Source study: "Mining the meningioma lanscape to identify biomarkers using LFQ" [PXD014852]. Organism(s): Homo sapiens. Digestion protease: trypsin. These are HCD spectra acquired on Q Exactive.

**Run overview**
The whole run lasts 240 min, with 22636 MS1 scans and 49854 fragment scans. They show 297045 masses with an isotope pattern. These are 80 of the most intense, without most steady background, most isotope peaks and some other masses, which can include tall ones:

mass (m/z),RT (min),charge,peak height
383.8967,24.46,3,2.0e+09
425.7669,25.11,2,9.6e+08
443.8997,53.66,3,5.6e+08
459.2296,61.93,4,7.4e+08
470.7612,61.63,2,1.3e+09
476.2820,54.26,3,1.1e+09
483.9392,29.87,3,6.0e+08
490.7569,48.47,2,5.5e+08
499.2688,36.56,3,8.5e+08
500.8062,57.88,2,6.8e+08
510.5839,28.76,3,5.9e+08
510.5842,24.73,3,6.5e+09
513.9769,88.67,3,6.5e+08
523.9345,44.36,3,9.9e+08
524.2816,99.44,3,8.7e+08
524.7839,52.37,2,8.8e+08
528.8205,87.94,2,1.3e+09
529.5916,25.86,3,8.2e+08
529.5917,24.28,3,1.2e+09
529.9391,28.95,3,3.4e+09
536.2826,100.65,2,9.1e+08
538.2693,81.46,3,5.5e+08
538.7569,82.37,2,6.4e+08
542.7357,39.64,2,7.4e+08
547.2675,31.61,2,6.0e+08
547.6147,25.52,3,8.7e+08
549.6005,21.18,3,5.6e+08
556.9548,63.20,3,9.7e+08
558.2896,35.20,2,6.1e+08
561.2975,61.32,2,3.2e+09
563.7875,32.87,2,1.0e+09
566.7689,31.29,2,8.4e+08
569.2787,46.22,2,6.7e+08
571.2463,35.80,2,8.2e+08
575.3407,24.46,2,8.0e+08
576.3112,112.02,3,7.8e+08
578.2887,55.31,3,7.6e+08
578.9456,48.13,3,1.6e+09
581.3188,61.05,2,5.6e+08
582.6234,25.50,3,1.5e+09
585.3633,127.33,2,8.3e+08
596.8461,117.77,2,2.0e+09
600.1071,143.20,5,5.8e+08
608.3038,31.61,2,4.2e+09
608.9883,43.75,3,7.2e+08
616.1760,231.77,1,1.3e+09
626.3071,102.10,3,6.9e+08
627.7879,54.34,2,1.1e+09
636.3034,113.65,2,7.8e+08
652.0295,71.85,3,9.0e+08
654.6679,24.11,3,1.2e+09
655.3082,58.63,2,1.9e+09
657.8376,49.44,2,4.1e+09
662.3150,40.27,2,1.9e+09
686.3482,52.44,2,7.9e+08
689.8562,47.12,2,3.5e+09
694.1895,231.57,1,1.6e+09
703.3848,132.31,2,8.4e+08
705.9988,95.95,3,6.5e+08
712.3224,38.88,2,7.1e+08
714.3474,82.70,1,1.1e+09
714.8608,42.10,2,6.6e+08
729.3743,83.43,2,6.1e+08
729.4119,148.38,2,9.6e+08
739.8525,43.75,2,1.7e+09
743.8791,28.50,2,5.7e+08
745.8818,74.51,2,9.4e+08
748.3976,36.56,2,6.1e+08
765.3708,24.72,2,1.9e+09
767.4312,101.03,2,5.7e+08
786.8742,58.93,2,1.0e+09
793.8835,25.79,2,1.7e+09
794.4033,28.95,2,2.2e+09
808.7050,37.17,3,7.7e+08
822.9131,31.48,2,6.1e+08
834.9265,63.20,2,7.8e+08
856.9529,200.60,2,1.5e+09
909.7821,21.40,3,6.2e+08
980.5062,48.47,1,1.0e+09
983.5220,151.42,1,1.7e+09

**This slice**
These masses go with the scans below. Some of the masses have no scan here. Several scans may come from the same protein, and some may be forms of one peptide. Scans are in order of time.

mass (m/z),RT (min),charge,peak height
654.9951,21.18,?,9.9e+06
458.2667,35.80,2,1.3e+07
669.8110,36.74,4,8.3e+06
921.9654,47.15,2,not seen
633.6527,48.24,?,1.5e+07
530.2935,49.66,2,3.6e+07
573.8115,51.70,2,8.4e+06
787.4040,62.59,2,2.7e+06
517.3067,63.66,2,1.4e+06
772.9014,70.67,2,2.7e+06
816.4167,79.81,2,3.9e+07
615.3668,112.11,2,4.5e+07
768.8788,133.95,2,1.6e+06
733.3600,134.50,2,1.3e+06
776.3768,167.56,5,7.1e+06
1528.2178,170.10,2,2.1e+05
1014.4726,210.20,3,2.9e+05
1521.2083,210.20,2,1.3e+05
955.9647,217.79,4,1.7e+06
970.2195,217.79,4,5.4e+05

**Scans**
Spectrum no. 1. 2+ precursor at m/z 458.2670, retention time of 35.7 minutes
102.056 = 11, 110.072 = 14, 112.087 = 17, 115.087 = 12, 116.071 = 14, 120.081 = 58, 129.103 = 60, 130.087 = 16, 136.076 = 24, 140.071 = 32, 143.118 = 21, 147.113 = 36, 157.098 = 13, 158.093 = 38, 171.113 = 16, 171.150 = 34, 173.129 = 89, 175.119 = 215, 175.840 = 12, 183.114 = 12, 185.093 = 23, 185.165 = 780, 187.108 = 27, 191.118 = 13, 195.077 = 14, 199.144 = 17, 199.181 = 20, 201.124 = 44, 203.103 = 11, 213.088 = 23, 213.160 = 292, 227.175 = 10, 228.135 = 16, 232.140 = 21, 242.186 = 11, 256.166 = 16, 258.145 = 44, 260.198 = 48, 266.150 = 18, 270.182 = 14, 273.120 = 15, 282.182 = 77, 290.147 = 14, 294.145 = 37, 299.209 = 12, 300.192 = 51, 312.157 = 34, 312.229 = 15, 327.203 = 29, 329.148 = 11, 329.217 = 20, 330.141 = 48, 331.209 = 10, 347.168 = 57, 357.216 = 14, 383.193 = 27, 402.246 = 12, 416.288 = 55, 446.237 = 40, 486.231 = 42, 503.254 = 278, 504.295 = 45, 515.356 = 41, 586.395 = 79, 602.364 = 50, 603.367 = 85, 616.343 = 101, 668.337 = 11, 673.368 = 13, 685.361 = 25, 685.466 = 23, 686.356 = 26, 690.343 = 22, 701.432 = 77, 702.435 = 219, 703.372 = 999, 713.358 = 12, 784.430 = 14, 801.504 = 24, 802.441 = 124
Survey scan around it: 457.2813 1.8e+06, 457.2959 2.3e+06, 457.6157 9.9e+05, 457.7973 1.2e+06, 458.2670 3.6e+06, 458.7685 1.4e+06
ID: IVSLGVGDR, 0.99
Source protein: Collagen alpha-3(VI) chain (COL6A3, P12111)
Fragment matches: 112.09 Imm-R-17 | 129.10 internal GV-28 | 143.12 internal LG-28 | 157.10 internal GV | 158.09 y1-17 | 171.11 internal LG | 173.13 internal SL-28 | 175.12 y1 | 183.11 internal SL-18 | 185.17 a2 | 187.11 internal VS | 201.12 internal SL | 213.16 b2 | 258.15 internal SLG | 270.18 internal LGV | 273.12 y2-17 | 282.18 b3-18 | 290.15 y2 | 300.19 b3 | 327.20 internal LGVG | 329.15 internal GVGD | 330.14 y3-17 | 347.17 y3 | 357.22 internal VSLG | 446.24 y4 | 486.23 y5-17 | 503.25 y5 | 616.34 y6 | 685.36 y7-18 | 703.37 y7 | 784.43 y8-18 | 802.44 y8

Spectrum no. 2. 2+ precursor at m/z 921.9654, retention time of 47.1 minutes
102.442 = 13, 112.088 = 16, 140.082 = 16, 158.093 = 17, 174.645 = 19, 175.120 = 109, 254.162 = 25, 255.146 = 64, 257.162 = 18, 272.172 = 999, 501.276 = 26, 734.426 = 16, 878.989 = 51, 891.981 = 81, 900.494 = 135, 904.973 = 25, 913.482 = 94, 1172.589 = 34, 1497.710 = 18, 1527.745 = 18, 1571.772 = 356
ID: [Carbamidomethyl]-NIDRTELQTITNDPR, 0.30
Source protein: Collagen alpha-3(VI) chain (COL6A3, P12111), if the peptide is right
Fragment matches: 112.09 Imm-R-17 | 158.09 y1-17 | 175.12 y1 | 254.16 y2-18 | 255.15 y2-17 | 257.16 a2 | 272.17 y2 | 1571.77 b13

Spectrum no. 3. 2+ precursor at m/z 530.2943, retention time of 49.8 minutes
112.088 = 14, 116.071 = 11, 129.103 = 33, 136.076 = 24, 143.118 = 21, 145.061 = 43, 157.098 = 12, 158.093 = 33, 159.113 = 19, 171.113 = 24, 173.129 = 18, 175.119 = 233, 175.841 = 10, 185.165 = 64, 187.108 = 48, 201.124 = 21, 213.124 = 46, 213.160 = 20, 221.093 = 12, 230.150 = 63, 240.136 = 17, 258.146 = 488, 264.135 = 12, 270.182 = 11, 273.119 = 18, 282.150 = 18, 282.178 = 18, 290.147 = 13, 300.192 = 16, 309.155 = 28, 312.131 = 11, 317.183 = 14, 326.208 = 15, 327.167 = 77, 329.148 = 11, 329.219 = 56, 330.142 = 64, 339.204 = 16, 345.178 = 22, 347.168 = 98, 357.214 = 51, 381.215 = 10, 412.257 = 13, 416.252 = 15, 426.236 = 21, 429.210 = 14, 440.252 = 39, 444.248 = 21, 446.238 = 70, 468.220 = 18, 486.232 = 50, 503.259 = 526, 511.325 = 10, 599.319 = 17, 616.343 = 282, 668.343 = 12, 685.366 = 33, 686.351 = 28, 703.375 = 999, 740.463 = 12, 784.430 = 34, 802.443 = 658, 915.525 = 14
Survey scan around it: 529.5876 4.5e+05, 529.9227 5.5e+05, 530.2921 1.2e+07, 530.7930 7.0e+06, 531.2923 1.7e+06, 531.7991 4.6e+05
Compared with scan 1, the neutral mass is about 144.05 Da heavier. Recurring here: that scan's y1, y2, y3, y4, y5, y6, y7 and y8. Moved by the same mass: that scan's b2 to 357.21 (b4 here), b3 to 444.25 (b5 here).
ID: SGIVSLGVGDR, 0.99
Source protein: Collagen alpha-3(VI) chain (COL6A3, P12111)
Fragment matches: 112.09 Imm-R-17 | 129.10 internal GV-28 | 143.12 internal GI-28 | 145.06 b2 | 157.10 internal GV | 158.09 y1-17 | 159.11 internal VS-28 | 171.11 internal GI | 173.13 internal SL-28 | 175.12 y1 | 185.17 internal IV-28 | 187.11 internal VS | 201.12 internal SL | 213.16 internal IV | 230.15 a3 | 240.14 b3-18 | 258.15 b3 | 270.18 internal GIV | 273.12 y2-17 | 290.15 y2 | 300.19 internal IVS | 329.15 internal GVGD | 329.22 a4 | 330.14 y3-17 | 339.20 b4-18 | 347.17 y3 | 357.21 b4 | 416.25 a5 | 426.24 b5-18 | 429.21 y4-17 | 444.25 b5 | 446.24 y4 | 486.23 y5-17 | 503.26 y5 | 599.32 y6-17 | 616.34 y6 | 685.37 y7-18 | 686.35 y7-17 | 703.38 y7 | 784.43 y8-18 | 802.44 y8 | 915.53 y9

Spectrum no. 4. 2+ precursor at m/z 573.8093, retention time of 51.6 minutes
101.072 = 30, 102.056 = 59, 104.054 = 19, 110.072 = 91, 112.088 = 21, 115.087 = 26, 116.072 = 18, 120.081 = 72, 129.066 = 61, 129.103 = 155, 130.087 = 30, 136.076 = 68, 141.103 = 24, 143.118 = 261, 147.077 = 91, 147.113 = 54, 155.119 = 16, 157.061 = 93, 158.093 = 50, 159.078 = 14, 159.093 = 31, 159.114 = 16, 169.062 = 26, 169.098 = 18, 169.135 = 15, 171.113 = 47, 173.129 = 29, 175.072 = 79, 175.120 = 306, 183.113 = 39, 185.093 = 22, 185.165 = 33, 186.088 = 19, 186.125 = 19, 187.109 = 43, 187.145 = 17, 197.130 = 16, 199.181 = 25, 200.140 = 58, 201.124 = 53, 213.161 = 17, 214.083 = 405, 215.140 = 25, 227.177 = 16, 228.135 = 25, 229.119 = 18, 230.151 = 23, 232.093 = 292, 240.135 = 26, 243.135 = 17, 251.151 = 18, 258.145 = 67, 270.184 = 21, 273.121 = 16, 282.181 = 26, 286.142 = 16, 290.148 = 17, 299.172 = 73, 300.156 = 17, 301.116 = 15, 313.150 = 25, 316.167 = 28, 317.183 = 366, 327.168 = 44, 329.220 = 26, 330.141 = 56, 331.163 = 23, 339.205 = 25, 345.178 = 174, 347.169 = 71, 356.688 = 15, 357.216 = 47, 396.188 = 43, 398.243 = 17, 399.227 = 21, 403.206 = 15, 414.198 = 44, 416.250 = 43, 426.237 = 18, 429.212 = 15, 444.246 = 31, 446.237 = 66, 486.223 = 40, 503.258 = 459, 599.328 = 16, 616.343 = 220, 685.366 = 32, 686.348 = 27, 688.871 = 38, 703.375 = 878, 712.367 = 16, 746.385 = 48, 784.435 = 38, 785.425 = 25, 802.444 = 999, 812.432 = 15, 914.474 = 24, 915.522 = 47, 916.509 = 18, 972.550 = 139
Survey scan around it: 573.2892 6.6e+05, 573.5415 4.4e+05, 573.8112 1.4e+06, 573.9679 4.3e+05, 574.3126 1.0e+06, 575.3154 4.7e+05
Relative to scan 3, this peptide measures about 87.03 Da heavier. Shared peaks include scan 3's y2, y3, y4, y5, y6, y7, y8 and y9. Shifted by that mass: that scan's b2 to 232.09 (b3 here), b3 to 345.18 (b4 here), b4 to 444.25 (b5 here).
ID: SSGIVSLGVGDR, 0.99
Source protein: Collagen alpha-3(VI) chain (COL6A3, P12111)
Fragment matches: 112.09 Imm-R-17 | 143.12 internal GI-28 | 147.08 a2 | 157.06 b2-18 | 158.09 y1-17 | 159.11 internal VS-28 | 169.10 internal VS-18 | 171.11 internal GI | 173.13 internal SL-28 | 175.07 b2 | 175.12 y1 | 183.11 internal SL-18 | 185.17 internal IV-28 | 187.11 internal VS | 201.12 internal SL | 213.16 internal IV | 214.08 b3-18 | 232.09 b3 | 240.14 internal SGI-18 | 258.15 internal SGI | 270.18 internal GIV | 273.12 y2-17 | 290.15 y2 | 317.18 a4 | 327.17 b4-18 | 330.14 y3-17 | 345.18 b4 | 347.17 y3 | 357.22 internal SGIV | 416.25 a5 | 426.24 b5-18 | 429.21 y4-17 | 444.25 b5 | 446.24 y4 | 503.26 y5 | 616.34 y6 | 685.37 y7-18 | 686.35 y7-17 | 703.38 y7 | 784.44 y8-18 | 785.43 y8-17 | 802.44 y8 | 915.52 y9 | 972.55 y10

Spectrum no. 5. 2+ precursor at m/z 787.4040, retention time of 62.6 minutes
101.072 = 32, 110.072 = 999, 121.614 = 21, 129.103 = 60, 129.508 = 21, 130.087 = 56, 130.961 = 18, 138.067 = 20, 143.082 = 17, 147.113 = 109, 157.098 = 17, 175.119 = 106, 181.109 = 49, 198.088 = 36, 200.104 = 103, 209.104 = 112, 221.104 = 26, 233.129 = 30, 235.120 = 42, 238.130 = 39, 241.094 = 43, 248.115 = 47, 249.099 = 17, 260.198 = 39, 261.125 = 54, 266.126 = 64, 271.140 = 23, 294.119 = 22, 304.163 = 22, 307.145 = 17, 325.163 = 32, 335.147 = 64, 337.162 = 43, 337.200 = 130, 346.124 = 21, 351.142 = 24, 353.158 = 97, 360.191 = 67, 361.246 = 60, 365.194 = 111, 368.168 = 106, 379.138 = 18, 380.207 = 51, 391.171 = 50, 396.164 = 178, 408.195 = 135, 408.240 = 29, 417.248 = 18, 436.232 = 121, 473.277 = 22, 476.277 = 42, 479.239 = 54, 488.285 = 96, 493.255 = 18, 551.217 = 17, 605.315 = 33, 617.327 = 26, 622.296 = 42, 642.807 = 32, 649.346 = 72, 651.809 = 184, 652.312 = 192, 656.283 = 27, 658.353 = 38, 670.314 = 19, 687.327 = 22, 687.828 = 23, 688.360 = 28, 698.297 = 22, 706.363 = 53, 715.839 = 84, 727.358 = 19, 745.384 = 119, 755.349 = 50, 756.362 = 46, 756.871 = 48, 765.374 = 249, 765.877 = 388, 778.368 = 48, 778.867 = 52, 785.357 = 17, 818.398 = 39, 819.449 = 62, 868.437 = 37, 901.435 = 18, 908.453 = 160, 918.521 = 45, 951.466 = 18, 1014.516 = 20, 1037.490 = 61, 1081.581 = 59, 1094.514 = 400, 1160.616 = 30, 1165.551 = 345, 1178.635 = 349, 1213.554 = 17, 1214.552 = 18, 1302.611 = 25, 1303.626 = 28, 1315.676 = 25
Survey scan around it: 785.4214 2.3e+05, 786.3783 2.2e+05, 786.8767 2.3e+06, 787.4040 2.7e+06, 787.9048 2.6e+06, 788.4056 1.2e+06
ID: [Carbamyl]-SQHPYVLTEDTLK, 0.80
Source protein: Collagen alpha-3(VI) chain (COL6A3, P12111), if the peptide is right
Fragment matches: 101.07 Imm-Q | 110.07 Imm-H | 129.10 y1-18 | 130.09 y1-17 | 147.11 y1 | 241.09 b2-18 | 260.20 y2 | 346.12 internal TED | 360.19 internal PYV | 361.25 y3 | 368.17 a3 | 379.14 b3-17 | 396.16 b3 | 473.28 internal PYVL | 476.28 y4 | 605.32 y5 | 649.35 y11-18(2+) | 656.28 b5 | 658.35 y11(2+) | 688.36 y6-18 | 706.36 y6 | 727.36 a6 | 755.35 b6 | 819.45 y7 | 868.44 b7 | 918.52 y8 | 951.47 b8-18 | 1081.58 y9 | 1160.62 y10-18 | 1178.64 y10 | 1213.55 b10 | 1214.55 b10 M+1

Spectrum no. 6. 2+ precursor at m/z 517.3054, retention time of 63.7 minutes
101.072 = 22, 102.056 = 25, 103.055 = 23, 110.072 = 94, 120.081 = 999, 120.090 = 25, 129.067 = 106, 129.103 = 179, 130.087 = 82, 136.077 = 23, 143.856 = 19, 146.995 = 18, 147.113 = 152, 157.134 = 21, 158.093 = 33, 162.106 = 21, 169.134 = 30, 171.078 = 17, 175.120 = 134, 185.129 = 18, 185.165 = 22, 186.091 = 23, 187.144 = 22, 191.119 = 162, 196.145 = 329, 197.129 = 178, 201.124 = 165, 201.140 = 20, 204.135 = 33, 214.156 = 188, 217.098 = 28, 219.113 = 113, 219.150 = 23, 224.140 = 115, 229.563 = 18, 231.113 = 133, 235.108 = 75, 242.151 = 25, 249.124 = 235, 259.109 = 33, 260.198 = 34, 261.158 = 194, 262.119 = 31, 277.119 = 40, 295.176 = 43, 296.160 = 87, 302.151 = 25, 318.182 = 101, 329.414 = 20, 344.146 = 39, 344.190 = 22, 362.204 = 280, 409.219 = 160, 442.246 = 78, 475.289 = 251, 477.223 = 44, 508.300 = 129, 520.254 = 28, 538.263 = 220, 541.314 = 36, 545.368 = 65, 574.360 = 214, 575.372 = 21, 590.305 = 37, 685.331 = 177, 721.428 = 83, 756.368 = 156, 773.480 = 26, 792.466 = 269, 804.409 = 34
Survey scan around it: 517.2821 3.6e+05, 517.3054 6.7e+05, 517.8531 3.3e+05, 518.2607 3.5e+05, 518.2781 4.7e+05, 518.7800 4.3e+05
ID: QIAFVITGGK, 0.99
Source protein: Collagen alpha-3(VI) chain (COL6A3, P12111)
Fragment matches: 101.07 a1 | 120.08 Imm-F | 129.10 y1-18 | 130.09 y1-17 | 147.11 y1 | 157.13 internal IA-28 | 185.13 internal IA | 191.12 internal AF-28 | 204.14 y2 | 214.16 a2 | 219.11 internal AF | 224.14 b2-18 | 242.15 b2 | 261.16 y3 | 295.18 b3-18 | 296.16 b3-17 | 318.18 internal AFV | 344.19 y4-18 | 362.20 y4 | 442.25 b4-18 | 475.29 y5 | 508.30 precursor-18(2+) | 541.31 b5-18 | 574.36 y6 | 721.43 y7 | 792.47 y8

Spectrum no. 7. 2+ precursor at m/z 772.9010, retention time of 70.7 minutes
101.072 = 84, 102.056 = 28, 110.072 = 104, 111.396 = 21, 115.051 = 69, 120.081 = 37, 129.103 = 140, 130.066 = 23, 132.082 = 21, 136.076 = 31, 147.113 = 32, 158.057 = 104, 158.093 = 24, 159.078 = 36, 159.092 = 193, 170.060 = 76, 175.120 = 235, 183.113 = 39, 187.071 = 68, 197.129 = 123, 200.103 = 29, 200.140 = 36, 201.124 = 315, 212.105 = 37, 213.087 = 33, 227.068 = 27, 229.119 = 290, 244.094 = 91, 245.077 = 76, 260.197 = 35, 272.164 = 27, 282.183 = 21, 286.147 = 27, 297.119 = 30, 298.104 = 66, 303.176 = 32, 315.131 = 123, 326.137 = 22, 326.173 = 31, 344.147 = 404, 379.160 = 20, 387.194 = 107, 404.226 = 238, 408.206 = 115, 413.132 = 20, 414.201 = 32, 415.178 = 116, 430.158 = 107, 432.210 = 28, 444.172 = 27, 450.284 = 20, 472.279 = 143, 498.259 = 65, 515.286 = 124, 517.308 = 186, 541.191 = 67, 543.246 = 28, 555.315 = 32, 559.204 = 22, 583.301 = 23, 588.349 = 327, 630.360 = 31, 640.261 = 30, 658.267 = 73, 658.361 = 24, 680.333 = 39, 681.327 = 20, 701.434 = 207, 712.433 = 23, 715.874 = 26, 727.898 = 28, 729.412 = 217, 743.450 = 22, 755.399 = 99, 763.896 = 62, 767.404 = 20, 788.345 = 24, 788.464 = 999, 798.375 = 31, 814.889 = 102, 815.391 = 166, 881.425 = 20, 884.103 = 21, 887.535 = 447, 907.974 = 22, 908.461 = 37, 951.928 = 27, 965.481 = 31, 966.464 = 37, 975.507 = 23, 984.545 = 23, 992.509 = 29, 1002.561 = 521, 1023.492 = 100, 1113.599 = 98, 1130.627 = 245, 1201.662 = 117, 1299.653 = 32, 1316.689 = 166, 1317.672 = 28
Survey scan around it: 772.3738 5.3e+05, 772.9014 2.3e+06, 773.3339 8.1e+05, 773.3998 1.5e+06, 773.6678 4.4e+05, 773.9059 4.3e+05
ID: VEDAQDVSLALTQR, 0.99
Source protein: Collagen alpha-3(VI) chain (COL6A3, P12111)
Fragment matches: 101.07 Imm-Q | 102.06 Imm-E | 158.09 y1-17 | 159.08 internal DA-28 | 175.12 y1 | 187.07 internal DA | 200.10 internal AQ | 201.12 a2 | 227.07 internal ED-18 | 229.12 b2 | 244.09 internal QD | 245.08 internal ED | 272.16 internal SLA | 286.15 y2-17 | 303.18 y2 | 315.13 internal DAQ | 326.14 b3-18 | 344.15 b3 | 404.23 y3 | 414.20 internal AQDV | 415.18 b4 | 430.16 internal DAQD | 444.17 internal EDAQ | 517.31 y4 | 543.25 b5 | 588.35 y5 | 640.26 b6-18 | 658.27 b6 | 701.43 y6 | 763.90 precursor-18(2+) | 788.46 y7 | 887.54 y8 | 984.55 y9-18 | 1002.56 y9 | 1113.60 y10-17 | 1130.63 y10 | 1201.66 y11 | 1299.65 y12-17 | 1316.69 y12

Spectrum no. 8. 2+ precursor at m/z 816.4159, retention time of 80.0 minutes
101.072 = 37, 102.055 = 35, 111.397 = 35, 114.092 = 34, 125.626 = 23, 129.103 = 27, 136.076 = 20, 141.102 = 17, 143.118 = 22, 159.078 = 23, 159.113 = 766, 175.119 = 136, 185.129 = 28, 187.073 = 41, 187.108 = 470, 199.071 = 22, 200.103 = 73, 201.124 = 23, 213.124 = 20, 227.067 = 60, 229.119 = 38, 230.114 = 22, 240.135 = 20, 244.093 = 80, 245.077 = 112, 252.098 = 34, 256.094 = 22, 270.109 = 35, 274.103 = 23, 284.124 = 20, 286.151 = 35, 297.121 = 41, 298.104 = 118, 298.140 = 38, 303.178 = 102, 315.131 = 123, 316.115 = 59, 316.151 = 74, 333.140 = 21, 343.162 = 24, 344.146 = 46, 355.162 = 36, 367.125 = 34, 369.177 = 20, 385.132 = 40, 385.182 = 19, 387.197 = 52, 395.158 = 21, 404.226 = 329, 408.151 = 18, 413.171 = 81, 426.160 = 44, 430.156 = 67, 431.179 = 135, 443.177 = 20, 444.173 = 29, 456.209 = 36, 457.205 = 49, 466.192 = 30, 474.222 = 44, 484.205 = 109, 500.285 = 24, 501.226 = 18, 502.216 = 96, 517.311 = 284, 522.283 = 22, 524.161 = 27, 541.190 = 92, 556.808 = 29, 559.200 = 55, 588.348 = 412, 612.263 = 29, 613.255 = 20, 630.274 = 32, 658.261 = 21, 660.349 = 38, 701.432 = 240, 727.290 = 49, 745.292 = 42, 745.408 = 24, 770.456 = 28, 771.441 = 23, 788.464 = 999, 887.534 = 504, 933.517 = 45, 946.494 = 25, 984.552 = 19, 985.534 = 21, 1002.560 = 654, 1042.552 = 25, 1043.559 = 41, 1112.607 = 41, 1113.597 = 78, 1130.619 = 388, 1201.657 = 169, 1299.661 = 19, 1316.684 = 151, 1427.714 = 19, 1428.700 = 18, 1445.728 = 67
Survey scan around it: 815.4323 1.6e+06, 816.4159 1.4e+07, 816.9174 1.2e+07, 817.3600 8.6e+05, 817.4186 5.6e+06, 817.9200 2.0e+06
Compared with scan 7, this peptide measures about 87.03 Da heavier. The peaks in common include that scan's y5, y6, y7, y8, y9, y10, y11 and y12. Shifted by that mass: that scan's b2 to 316.15 (b3 here), b3 to 431.18 (b4 here), b4 to 502.22 (b5 here), b5 to 630.27 (b6 here).
ID: SVEDAQDVSLALTQR, 0.99
Source protein: Collagen alpha-3(VI) chain (COL6A3, P12111)
Fragment matches: 101.07 Imm-Q | 102.06 Imm-E | 159.08 internal DA-28 | 159.11 a2 | 175.12 y1 | 185.13 internal LA | 187.07 internal DA | 187.11 b2 | 200.10 internal AQ | 201.12 internal SL | 227.07 internal ED-18 | 229.12 internal VE | 230.11 internal TQ | 244.09 internal QD | 245.08 internal ED | 286.15 y2-17 | 298.10 internal EDA-18 | 298.14 b3-18 | 303.18 y2 | 315.13 internal DAQ | 316.12 internal EDA | 316.15 b3 | 343.16 internal QDV | 344.15 internal VED | 387.20 y3-17 | 404.23 y3 | 413.17 b4-18 | 430.16 internal DAQD | 431.18 b4 | 444.17 internal EDAQ | 474.22 a5 | 484.21 b5-18 | 500.29 y4-17 | 502.22 b5 | 517.31 y4 | 556.81 y10-18(2+) | 588.35 y5 | 612.26 b6-18 | 630.27 b6 | 701.43 y6 | 727.29 b7-18 | 770.46 y7-18 | 771.44 y7-17 | 788.46 y7 | 887.53 y8 | 984.55 y9-18 | 985.53 y9-17 | 1002.56 y9 | 1112.61 y10-18 | 1113.60 y10-17 | 1130.62 y10 | 1201.66 y11 | 1299.66 y12-17 | 1316.68 y12 | 1427.71 y13-18 | 1428.70 y13-17 | 1445.73 y13

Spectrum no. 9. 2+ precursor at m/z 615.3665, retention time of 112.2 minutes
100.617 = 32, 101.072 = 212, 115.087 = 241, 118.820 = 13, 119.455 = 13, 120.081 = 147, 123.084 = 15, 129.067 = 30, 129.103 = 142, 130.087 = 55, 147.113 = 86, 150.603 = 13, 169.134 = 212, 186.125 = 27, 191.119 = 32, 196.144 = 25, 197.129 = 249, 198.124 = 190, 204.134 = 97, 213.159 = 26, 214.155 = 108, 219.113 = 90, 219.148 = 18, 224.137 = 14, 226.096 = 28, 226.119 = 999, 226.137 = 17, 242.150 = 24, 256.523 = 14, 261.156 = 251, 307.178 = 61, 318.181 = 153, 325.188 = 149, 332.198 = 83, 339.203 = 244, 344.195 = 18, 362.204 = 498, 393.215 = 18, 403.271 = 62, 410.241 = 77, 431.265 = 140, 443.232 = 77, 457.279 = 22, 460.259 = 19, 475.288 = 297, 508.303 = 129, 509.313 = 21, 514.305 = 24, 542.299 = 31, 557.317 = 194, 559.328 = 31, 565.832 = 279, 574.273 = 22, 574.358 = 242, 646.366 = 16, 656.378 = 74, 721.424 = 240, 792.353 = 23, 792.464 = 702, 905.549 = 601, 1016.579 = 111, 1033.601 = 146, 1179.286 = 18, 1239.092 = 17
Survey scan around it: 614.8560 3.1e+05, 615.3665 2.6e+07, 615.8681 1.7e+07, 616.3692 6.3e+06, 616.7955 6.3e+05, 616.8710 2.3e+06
Compared with scan 6, this peptide measures about 196.12 Da heavier. Shared peaks include scan 6's y1, y2, y3, y4, y5, y6, y7 and y8.
ID: VPQIAFVITGGK, 0.99
Source protein: Collagen alpha-3(VI) chain (COL6A3, P12111)
Fragment matches: 101.07 Imm-Q | 120.08 Imm-F | 129.10 y1-18 | 130.09 y1-17 | 147.11 y1 | 169.13 a2 | 186.13 y2-18 | 191.12 internal AF-28 | 197.13 b2 | 198.12 internal PQ-28 | 204.13 y2 | 213.16 internal VI | 214.16 internal QI-28 | 219.11 internal AF | 226.12 internal PQ | 242.15 internal QI | 261.16 y3 | 307.18 b3-18 | 318.18 internal AFV | 325.19 b3 | 332.20 internal IAF | 339.20 internal PQI | 344.20 y4-18 | 362.20 y4 | 410.24 internal PQIA | 431.27 internal IAFV | 457.28 y5-18 | 460.26 internal QIAF | 475.29 y5 | 508.30 y10-18(2+) | 509.31 b5 | 557.32 y11-17(2+) | 565.83 y11(2+) | 574.36 y6 | 656.38 b6 | 721.42 y7 | 792.46 y8 | 905.55 y9 | 1016.58 y10-17 | 1033.60 y10

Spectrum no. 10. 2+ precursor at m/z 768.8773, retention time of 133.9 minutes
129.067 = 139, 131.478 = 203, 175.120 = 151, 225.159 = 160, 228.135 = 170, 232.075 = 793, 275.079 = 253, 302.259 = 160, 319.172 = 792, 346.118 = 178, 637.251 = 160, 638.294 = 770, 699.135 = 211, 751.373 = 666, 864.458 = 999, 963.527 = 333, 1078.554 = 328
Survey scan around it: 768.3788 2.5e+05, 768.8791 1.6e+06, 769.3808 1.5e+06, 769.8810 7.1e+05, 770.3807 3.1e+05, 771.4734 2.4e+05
ID: AC[Carbamidomethyl]NLDVILGFDGSR, 0.99
Source protein: Collagen alpha-3(VI) chain (COL6A3, P12111)
Fragment matches: 175.12 y1 | 228.14 internal NL | 232.08 b2 | 275.08 internal C[Carbamidomethyl]N | 319.17 y3 | 346.12 b3 | 638.29 y6 | 751.37 y7 | 864.46 y8 | 963.53 y9 | 1078.55 y10

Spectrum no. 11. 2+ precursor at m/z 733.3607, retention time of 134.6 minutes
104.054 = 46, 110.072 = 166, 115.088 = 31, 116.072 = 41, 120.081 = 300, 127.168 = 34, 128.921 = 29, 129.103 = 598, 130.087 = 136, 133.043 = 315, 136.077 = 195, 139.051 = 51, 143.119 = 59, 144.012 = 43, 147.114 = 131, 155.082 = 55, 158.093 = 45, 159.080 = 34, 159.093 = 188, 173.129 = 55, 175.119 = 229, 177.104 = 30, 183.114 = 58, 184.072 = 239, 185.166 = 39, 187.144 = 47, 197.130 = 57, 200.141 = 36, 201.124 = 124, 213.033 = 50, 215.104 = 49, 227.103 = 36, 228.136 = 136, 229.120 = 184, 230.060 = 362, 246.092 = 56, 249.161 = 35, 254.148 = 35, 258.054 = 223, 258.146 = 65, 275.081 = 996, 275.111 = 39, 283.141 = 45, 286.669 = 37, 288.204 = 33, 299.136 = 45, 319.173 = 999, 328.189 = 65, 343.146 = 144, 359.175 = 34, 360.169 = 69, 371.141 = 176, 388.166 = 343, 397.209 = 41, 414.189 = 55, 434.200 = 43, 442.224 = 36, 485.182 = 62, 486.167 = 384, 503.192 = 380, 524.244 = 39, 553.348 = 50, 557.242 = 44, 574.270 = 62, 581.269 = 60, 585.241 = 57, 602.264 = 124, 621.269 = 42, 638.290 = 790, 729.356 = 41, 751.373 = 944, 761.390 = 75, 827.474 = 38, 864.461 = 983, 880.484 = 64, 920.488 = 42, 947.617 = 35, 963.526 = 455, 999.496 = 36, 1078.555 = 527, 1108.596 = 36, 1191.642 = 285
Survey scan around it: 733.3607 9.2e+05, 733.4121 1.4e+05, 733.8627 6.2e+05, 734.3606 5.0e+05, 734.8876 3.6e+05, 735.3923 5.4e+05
Relative to scan 10, the neutral mass is about 71.03 Da lighter. Recurring here: that scan's y1, y3, y6, y7, y8, y9 and y10. Shifted by that mass: scan 10's b3 to 275.08 (b2 here).
ID: C[Carbamidomethyl]NLDVILGFDGSR, 0.99
Source protein: Collagen alpha-3(VI) chain (COL6A3, P12111)
Fragment matches: 120.08 Imm-F | 133.04 a1 | 158.09 y1-17 | 175.12 y1 | 200.14 internal NL-28 | 201.12 internal LD-28 | 215.10 internal DV | 228.14 internal NL | 229.12 internal LD | 258.05 b2-17 | 275.08 b2 | 319.17 y3 | 328.19 internal LDV | 360.17 a3 | 371.14 b3-17 | 388.17 b3 | 434.20 y4 | 485.18 b4-18 | 486.17 b4-17 | 503.19 b4 | 574.27 a5 | 581.27 y5 | 585.24 b5-17 | 602.26 b5 | 621.27 y6-17 | 638.29 y6 | 751.37 y7 | 864.46 y8 | 963.53 y9 | 1078.56 y10 | 1191.64 y11

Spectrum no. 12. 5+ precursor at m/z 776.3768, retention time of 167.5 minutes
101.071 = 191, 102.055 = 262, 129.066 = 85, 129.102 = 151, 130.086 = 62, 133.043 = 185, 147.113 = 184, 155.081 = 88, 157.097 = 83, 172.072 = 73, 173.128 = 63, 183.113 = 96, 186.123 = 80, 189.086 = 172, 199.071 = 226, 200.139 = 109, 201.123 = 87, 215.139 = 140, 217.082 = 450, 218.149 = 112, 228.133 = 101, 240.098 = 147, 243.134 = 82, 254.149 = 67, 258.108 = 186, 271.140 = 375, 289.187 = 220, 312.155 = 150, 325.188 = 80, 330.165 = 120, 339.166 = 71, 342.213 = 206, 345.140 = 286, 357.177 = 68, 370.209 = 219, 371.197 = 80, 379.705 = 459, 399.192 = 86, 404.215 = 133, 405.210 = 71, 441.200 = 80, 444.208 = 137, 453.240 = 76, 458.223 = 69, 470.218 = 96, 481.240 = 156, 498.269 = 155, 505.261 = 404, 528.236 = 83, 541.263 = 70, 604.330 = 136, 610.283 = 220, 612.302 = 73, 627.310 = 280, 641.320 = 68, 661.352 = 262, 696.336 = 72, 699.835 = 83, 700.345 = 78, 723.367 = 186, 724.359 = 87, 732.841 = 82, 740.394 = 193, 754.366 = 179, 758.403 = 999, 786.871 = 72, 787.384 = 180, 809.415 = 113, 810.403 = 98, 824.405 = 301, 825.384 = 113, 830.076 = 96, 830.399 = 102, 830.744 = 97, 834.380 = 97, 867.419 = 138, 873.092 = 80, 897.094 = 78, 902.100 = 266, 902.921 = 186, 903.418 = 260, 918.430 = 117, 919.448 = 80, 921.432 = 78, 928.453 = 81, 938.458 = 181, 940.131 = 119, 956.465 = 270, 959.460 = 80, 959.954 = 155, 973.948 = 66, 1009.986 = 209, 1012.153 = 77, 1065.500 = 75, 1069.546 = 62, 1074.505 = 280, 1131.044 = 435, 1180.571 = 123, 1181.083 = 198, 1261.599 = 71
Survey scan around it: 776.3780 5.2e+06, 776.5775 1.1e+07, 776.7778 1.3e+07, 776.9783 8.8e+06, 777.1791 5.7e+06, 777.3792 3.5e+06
ID: no confident match

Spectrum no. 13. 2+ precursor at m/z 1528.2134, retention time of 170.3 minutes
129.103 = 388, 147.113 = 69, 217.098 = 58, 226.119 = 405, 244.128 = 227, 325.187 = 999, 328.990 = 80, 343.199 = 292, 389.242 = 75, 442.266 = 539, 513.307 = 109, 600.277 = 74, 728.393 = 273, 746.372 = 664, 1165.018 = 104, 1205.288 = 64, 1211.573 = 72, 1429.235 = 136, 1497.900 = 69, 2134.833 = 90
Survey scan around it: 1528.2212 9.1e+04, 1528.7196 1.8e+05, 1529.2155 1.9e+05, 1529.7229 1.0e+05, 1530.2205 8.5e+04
ID: [Carbamidomethyl]-VSVVANTPSGPVEAFDFDEYQPEMLEK, 0.40
Source protein: Collagen alpha-3(VI) chain (COL6A3, P12111), if the peptide is right
Fragment matches: 129.10 a1 | 147.11 y1 | 226.12 b2-18 | 244.13 b2 | 325.19 b3-18 | 343.20 b3 | 389.24 y3 | 442.27 b4 | 513.31 b5 | 728.39 b7 | 746.37 y6

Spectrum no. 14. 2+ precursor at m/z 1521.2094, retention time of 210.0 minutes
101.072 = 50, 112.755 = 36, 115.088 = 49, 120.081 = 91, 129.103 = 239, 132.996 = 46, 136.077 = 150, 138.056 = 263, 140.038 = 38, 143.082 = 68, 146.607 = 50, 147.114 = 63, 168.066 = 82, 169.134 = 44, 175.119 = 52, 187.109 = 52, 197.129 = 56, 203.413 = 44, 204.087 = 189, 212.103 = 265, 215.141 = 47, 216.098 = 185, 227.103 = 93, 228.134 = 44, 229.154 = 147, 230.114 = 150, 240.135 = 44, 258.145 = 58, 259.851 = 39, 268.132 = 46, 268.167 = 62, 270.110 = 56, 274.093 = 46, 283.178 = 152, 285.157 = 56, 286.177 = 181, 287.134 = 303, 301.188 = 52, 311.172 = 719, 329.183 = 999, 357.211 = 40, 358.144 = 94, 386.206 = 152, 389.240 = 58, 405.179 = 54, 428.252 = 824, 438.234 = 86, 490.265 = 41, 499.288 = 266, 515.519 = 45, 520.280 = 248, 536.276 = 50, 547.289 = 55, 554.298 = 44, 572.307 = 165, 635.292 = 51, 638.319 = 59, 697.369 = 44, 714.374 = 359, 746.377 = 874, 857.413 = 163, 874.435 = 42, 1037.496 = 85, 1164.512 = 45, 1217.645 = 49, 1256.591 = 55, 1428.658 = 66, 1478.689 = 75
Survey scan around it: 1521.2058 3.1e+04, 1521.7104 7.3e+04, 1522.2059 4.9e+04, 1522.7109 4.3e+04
ID: [Carbamyl]-VSVVANTPSGPVEAFDFDEYQPEMLEK, 0.90
Source protein: Collagen alpha-3(VI) chain (COL6A3, P12111)
Fragment matches: 101.07 Imm-Q | 115.09 a1 | 120.08 Imm-F | 129.10 y1-18 | 136.08 Imm-Y | 143.08 b1 | 147.11 y1 | 169.13 internal PV-28 | 187.11 internal SV | 197.13 internal PV | 212.10 b2-18 | 216.10 internal NT | 227.10 internal PE | 230.11 b2 | 258.15 y2-18 | 268.17 internal SVV-18 | 285.16 internal VAN | 286.18 internal SVV | 287.13 internal ANT | 301.19 a3 | 311.17 b3-18 | 329.18 b3 | 357.21 internal SVVA | 358.14 internal PEM | 386.21 internal VANT | 389.24 y3 | 428.25 b4 | 438.23 internal PSGPV | 499.29 b5 | 520.28 y4 | 714.37 b7 | 746.38 y6 | 857.41 y7-17 | 874.44 y7 | 1037.50 y8

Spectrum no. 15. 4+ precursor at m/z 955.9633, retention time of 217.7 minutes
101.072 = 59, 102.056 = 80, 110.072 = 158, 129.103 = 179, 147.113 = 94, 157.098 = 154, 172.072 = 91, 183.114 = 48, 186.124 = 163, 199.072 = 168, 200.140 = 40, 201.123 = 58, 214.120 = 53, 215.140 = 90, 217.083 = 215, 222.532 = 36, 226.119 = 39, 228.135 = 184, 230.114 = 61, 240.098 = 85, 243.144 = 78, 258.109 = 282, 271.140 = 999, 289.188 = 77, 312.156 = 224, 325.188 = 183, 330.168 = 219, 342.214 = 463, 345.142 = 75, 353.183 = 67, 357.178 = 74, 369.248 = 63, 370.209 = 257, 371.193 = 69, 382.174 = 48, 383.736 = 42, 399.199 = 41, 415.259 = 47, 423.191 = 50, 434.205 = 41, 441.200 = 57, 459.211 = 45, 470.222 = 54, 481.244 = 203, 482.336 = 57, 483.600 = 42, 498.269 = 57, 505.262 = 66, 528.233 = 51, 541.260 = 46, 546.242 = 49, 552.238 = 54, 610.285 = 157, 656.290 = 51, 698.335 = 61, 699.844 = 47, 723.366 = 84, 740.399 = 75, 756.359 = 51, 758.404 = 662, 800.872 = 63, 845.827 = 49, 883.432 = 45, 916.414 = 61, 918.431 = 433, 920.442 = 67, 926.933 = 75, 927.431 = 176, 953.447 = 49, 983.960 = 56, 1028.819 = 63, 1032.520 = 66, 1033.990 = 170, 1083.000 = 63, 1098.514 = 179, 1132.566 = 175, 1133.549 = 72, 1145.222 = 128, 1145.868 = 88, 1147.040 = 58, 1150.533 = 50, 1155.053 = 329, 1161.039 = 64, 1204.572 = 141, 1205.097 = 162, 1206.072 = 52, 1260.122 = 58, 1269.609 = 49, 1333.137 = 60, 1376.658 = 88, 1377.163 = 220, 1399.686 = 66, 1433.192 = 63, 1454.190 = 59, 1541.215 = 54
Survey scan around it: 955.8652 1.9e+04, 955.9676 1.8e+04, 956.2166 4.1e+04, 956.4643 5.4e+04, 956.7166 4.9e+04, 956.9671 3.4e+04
ID: VGNVQELSELSEQVLETLHDAMHETLC[Carbamidomethyl]PGVTDAAK, 0.99
Source protein: Collagen alpha-3(VI) chain (COL6A3, P12111)
Fragment matches: 101.07 Imm-Q | 102.06 Imm-E | 110.07 Imm-H | 129.10 a2 | 147.11 y1 | 157.10 b2 | 172.07 internal GN | 186.12 internal NV-28 | 199.07 internal SE-18 | 200.14 y2-18 | 201.12 y2-17 | 214.12 internal NV | 215.14 internal TL | 217.08 internal SE | 228.14 internal VQ | 230.11 internal QE-28 | 240.10 internal QE-18 | 243.14 a3 | 258.11 internal QE | 271.14 b3 | 289.19 y3 | 312.16 internal ELS-18 | 330.17 internal ELS | 342.21 a4 | 345.14 internal SEQ | 353.18 b4-17 | 357.18 internal VQE | 370.21 b4 | 371.19 y8-17(2+) | 399.20 internal GNVQ | 459.21 internal ELSE | 470.22 internal PGVTD | 481.24 b5-17 | 498.27 b5 | 505.26 y5 | 541.26 internal PGVTDA | 610.29 b6-17 | 699.84 y13(2+) | 723.37 b7-17 | 740.40 b7 | 756.36 y14-18(2+) | 758.40 y8 | 800.87 y15(2+) | 918.43 y9 | 926.93 y17(2+) | 1033.99 y19(2+) | 1098.51 y20(2+) | 1132.57 y11 | 1155.05 y21(2+) | 1204.57 y22(2+) | 1260.12 y23-17(2+) | 1333.14 y24(2+) | 1376.66 y25(2+) | 1377.16 y25(2+) M+1 | 1433.19 y26(2+) | 1541.22 y28(2+)

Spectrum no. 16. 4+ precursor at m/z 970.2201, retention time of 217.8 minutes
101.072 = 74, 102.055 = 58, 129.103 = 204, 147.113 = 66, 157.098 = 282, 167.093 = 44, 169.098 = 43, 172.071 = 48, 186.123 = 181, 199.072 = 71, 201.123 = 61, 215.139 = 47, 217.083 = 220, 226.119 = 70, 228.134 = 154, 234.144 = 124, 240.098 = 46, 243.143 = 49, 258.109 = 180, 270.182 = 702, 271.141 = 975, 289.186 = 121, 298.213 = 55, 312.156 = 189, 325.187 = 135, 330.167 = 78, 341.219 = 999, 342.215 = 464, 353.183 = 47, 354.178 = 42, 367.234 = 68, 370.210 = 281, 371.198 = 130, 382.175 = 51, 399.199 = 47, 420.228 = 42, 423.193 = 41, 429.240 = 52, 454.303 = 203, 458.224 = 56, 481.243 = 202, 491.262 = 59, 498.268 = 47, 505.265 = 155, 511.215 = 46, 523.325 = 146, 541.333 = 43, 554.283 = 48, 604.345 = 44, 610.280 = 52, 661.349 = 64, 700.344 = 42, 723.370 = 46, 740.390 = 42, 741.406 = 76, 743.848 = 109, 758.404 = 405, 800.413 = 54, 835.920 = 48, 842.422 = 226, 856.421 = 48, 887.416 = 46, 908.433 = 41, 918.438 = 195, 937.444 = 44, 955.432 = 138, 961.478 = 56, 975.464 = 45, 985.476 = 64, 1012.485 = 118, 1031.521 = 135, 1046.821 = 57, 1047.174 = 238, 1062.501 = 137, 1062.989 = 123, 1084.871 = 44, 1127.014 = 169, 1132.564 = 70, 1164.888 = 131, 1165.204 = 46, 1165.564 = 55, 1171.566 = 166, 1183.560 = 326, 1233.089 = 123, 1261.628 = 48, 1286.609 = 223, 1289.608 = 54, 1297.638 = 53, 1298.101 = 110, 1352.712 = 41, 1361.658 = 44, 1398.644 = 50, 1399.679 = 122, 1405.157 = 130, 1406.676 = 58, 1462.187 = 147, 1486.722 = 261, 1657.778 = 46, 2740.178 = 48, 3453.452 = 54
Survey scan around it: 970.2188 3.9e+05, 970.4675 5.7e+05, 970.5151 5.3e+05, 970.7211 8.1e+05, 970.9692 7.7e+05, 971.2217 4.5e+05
Against scan 15, this peptide measures about 57.03 Da heavier. Recurring here: scan 15's b5, b7, y1, y3, y5, y8, y9 and y11. Moved by the same mass, divided by the ion's charge: scan 15's y17(2+) to 955.43, y19(2+) to 1062.50, y20(2+) to 1127.01, y21(2+) to 1183.56, y22(2+) to 1233.09.
ID: VGNVQELSELSEQVLETLHDAMH[Carbamidomethyl]ETLC[Carbamidomethyl]PGVTDAAK, 0.50 or VGNVQELSELSEQVLETLH[Carbamidomethyl]DAMHETLC[Carbamidomethyl]PGVTDAAK, 0.10 or VGNVQELSELSEQVLETLHDAM[Carbamidomethyl]HETLC[Carbamidomethyl]PGVTDAAK, 0.05
Source protein: Collagen alpha-3(VI) chain (COL6A3, P12111), if the peptide is right
Fragment matches (top candidate): 101.07 Imm-Q | 102.06 Imm-E | 129.10 a2 | 147.11 y1 | 157.10 b2 | 201.12 y2-17 | 243.14 a3 | 258.11 internal DAA | 271.14 b3 | 289.19 y3 | 312.16 internal ELS-18 | 330.17 internal ELS | 341.22 internal QVL | 342.22 a4 | 353.18 b4-17 | 370.21 b4 | 371.20 y8-17(2+) | 399.20 internal GNVQ | 458.22 internal QELS | 481.24 b5-17 | 498.27 b5 | 505.27 y5 | 610.28 b6-17 | 661.35 y7 | 723.37 b7-17 | 740.39 b7 | 758.40 y8 | 918.44 y9 | 955.43 y17(2+) | 1031.52 y10 | 1046.82 y28(3+) | 1062.50 y19(2+) | 1127.01 y20(2+) | 1132.56 y11 | 1183.56 y21(2+) | 1233.09 y22(2+) | 1261.63 y12 | 1361.66 y24(2+) | 1405.16 y25(2+) | 1657.78 y15

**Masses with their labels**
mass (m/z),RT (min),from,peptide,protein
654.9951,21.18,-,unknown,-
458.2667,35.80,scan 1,IVSLGVGDR,COL6A3
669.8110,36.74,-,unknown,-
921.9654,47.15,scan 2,[Carbamidomethyl]-NIDRTELQTITNDPR (only a guess),"COL6A3, if the peptide is right"
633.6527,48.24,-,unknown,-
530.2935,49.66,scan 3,SGIVSLGVGDR,COL6A3
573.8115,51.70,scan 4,SSGIVSLGVGDR,COL6A3
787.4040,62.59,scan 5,[Carbamyl]-SQHPYVLTEDTLK (uncertain),"COL6A3, if the peptide is right"
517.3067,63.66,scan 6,QIAFVITGGK,COL6A3
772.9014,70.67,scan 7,VEDAQDVSLALTQR,COL6A3
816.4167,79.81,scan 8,SVEDAQDVSLALTQR,COL6A3
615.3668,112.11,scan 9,VPQIAFVITGGK,COL6A3
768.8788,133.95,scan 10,AC[Carbamidomethyl]NLDVILGFDGSR,COL6A3
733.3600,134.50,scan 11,C[Carbamidomethyl]NLDVILGFDGSR,COL6A3
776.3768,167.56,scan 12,unknown,-
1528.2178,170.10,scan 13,[Carbamidomethyl]-VSVVANTPSGPVEAFDFDEYQPEMLEK (only a guess),"COL6A3, if the peptide is right"
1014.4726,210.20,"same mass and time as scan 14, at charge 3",[Carbamyl]-VSVVANTPSGPVEAFDFDEYQPEMLEK,COL6A3
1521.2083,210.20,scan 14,[Carbamyl]-VSVVANTPSGPVEAFDFDEYQPEMLEK,COL6A3
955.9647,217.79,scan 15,VGNVQELSELSEQVLETLHDAMHETLC[Carbamidomethyl]PGVTDAAK,COL6A3
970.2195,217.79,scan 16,VGNVQELSELSEQVLETLHDAMH[Carbamidomethyl]ETLC[Carbamidomethyl]PGVTDAAK (uncertain),"COL6A3, if the peptide is right"

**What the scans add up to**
- Scans 1, 3, 4, 6, 7, 8, 9, 10, 11, 14 and 15: 11 peptides of Collagen alpha-3(VI) chain (COL6A3, P12111). These scans cover residues 1565-1576, 1743-1769, 1799-1847 and 1887-1913 of its 3177 residues. Scans 2, 5, 13 and 16 may belong here too.